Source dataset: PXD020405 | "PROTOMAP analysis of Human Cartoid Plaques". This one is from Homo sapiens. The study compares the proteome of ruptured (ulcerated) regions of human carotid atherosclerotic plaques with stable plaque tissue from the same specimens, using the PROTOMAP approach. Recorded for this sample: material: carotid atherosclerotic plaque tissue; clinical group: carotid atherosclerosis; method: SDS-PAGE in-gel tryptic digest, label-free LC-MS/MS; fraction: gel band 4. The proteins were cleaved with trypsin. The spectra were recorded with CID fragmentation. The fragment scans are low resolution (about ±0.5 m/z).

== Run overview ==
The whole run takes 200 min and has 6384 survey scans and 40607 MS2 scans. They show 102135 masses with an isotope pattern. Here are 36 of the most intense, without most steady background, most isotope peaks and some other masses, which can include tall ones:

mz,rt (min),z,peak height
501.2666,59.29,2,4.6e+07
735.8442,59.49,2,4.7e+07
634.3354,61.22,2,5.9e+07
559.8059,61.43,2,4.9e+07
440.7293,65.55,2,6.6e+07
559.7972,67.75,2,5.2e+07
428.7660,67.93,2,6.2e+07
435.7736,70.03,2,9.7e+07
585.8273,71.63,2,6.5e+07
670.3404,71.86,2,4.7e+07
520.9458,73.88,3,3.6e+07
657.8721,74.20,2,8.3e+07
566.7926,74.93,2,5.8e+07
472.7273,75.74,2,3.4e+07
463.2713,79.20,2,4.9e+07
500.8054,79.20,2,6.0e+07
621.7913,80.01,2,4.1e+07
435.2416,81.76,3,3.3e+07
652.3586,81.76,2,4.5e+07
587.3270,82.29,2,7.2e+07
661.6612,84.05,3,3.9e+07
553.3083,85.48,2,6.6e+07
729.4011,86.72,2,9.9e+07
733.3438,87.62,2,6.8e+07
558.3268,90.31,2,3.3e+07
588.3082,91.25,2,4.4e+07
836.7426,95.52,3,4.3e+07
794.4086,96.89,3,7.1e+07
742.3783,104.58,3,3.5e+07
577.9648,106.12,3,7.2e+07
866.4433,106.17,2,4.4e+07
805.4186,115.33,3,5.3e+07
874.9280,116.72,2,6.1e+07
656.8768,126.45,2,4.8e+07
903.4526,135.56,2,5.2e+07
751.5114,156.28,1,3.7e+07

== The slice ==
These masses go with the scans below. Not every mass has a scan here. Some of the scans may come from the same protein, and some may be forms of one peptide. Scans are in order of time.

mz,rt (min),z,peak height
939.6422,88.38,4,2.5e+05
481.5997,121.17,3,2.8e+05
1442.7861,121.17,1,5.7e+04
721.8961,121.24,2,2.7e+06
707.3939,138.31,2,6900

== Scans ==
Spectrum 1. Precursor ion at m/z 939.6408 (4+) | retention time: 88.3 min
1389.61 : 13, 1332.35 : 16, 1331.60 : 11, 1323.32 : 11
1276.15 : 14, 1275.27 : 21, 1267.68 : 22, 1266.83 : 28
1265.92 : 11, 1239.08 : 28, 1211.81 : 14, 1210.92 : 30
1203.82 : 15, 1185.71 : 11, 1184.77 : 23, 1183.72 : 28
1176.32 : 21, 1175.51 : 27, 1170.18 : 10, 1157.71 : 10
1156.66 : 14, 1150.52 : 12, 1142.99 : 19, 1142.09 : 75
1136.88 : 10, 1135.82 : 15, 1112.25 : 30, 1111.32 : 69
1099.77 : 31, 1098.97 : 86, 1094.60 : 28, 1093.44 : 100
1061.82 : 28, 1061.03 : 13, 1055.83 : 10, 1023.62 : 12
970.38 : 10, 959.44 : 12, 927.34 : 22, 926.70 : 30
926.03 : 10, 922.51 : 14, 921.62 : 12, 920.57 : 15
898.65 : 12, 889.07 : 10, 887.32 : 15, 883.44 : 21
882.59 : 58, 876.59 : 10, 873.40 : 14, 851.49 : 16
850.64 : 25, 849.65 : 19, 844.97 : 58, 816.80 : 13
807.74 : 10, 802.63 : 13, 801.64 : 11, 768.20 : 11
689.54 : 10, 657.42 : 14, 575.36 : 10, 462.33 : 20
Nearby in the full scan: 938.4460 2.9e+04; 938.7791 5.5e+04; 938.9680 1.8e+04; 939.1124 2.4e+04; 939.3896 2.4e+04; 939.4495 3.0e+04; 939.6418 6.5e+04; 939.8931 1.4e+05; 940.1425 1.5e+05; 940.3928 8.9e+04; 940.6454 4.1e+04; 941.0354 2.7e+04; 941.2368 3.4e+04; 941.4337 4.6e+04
Peptide: C[+57.0215]QPGFHSLTEAGC[+57.0215]RPC[+57.0215]SC[+57.0215]DPSGSIDEC[+57.0215]NIETGR as its M+1 isotope (50%); alternatively C[+57.0215]QPGFHSLTEAGC[+57.0215]R[+0.9840]PC[+57.0215]SC[+57.0215]DPSGSIDEC[+57.0215]NIETGR (25%); alternatively C[+57.0215]Q[+0.9840]PGFHSLTEAGC[+57.0215]RPC[+57.0215]SC[+57.0215]DPSGSIDEC[+57.0215]NIETGR (5%)
Protein: Laminin subunit gamma-1 (LAMC1, P11047)
Annotated peaks (best match): 462.33: y4; 575.36: y5; 689.54: y6; 801.64: b14^2; 927.34: b8; 1093.44: y9; 1094.60: y9+i; 1111.32: b19^2; 1275.27: b23^2; 1331.60: b24^2

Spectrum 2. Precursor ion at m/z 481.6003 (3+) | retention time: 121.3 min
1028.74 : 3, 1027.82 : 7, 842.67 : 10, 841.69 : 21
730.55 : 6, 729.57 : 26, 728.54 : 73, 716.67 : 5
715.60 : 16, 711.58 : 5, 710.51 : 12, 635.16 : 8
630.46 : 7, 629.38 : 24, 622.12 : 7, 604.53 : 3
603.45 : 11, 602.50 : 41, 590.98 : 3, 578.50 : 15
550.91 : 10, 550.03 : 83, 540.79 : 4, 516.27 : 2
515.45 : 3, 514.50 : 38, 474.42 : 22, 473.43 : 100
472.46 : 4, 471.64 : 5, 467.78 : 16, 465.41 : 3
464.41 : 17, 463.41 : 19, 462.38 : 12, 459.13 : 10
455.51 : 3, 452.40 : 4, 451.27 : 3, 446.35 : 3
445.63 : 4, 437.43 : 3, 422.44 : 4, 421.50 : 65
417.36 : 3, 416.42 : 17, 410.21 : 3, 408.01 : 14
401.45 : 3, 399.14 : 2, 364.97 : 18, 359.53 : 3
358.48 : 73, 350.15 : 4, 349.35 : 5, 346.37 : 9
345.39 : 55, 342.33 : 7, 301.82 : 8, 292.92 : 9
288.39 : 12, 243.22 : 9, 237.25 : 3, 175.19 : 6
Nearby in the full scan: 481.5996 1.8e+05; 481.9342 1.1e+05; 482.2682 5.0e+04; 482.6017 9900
Peptide: LSAEDLVLEGAGLR (99%)
Protein: Laminin subunit gamma-1 (LAMC1, P11047)
Annotated peaks: 175.19: y1; 237.25: y5^2; 288.39: y2; 301.82: y6^2; 345.39: y3; 358.48: y7^2; 364.97: b7^2; 401.45: b4; 408.01: y8^2; 416.42: y4; 417.36: y4+i; 421.50: b8^2; 473.43: y5; 474.42: y5+i; 514.50: b10^2; 550.03: b11^2; 578.50: b12^2; 602.50: y6; 603.45: y6+i; 622.12: y12^2; 629.38: b6; 630.46: b6+i; 635.16: b13^2; 710.51: b7-H2O; 711.58: b7-H2O+i; 715.60: y7; 716.67: y7+i; 728.54: b7; 729.57: b7+i; 841.69: b8; 842.67: b8+i; 1027.82: b10; 1028.74: b10+i

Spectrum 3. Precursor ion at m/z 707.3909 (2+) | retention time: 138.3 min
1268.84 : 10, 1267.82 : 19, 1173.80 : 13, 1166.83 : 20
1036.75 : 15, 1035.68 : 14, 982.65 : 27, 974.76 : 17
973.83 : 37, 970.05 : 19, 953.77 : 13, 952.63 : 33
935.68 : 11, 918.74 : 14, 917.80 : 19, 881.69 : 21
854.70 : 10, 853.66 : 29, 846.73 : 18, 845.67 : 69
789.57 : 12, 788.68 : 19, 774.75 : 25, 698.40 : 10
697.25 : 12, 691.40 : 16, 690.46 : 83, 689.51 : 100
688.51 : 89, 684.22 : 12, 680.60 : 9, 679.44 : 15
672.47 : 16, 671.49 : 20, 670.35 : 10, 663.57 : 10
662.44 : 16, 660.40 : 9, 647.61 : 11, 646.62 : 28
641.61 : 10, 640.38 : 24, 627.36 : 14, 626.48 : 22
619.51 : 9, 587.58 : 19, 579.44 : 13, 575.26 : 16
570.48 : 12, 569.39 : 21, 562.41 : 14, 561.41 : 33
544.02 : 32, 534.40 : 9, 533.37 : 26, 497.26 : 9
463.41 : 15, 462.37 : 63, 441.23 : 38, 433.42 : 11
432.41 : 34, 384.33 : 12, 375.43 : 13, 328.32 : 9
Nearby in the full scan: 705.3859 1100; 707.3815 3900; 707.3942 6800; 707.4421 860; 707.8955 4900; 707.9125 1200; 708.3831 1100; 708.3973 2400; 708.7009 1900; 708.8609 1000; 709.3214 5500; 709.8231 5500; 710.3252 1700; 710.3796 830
Peptide: C[+39.9949]LALQAQITALTK (70%)
Protein: FK506-binding protein 15 (FKBP15, Q5T1M5), if the peptide is right
Annotated peaks: 328.32: b3; 432.41: y4; 433.42: y4+i; 441.23: b4; 533.37: y5; 534.40: y5+i; 544.02: y10^2; 569.39: b5; 579.44: y11^2; 640.38: b6; 646.62: y6; 647.61: y6+i; 774.75: y7; 845.67: y8; 846.73: y8+i; 881.69: b8; 973.83: y9; 974.76: y9+i; 982.65: b9; 1035.68: b10-H2O; 1036.75: b10-NH3; 1166.83: b11; 1267.82: b12; 1268.84: b12+i

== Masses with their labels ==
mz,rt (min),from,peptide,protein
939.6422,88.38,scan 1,C[+57.0215]QPGFHSLTEAGC[+57.0215]RPC[+57.0215]SC[+57.0215]DPSGSIDEC[+57.0215]NIETGR as its M+1 isotope (modification uncertain),LAMC1
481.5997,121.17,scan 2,LSAEDLVLEGAGLR,LAMC1
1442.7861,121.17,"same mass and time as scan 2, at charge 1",LSAEDLVLEGAGLR,LAMC1
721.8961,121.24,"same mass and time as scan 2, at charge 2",LSAEDLVLEGAGLR,LAMC1
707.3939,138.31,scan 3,C[+39.9949]LALQAQITALTK (uncertain),"FKBP15, if the peptide is right"

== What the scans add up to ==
- Scans 1 and 2: 2 peptides of Laminin subunit gamma-1 (LAMC1, P11047). These scans cover residues 430-462 and 590-603 of its 1609 residues.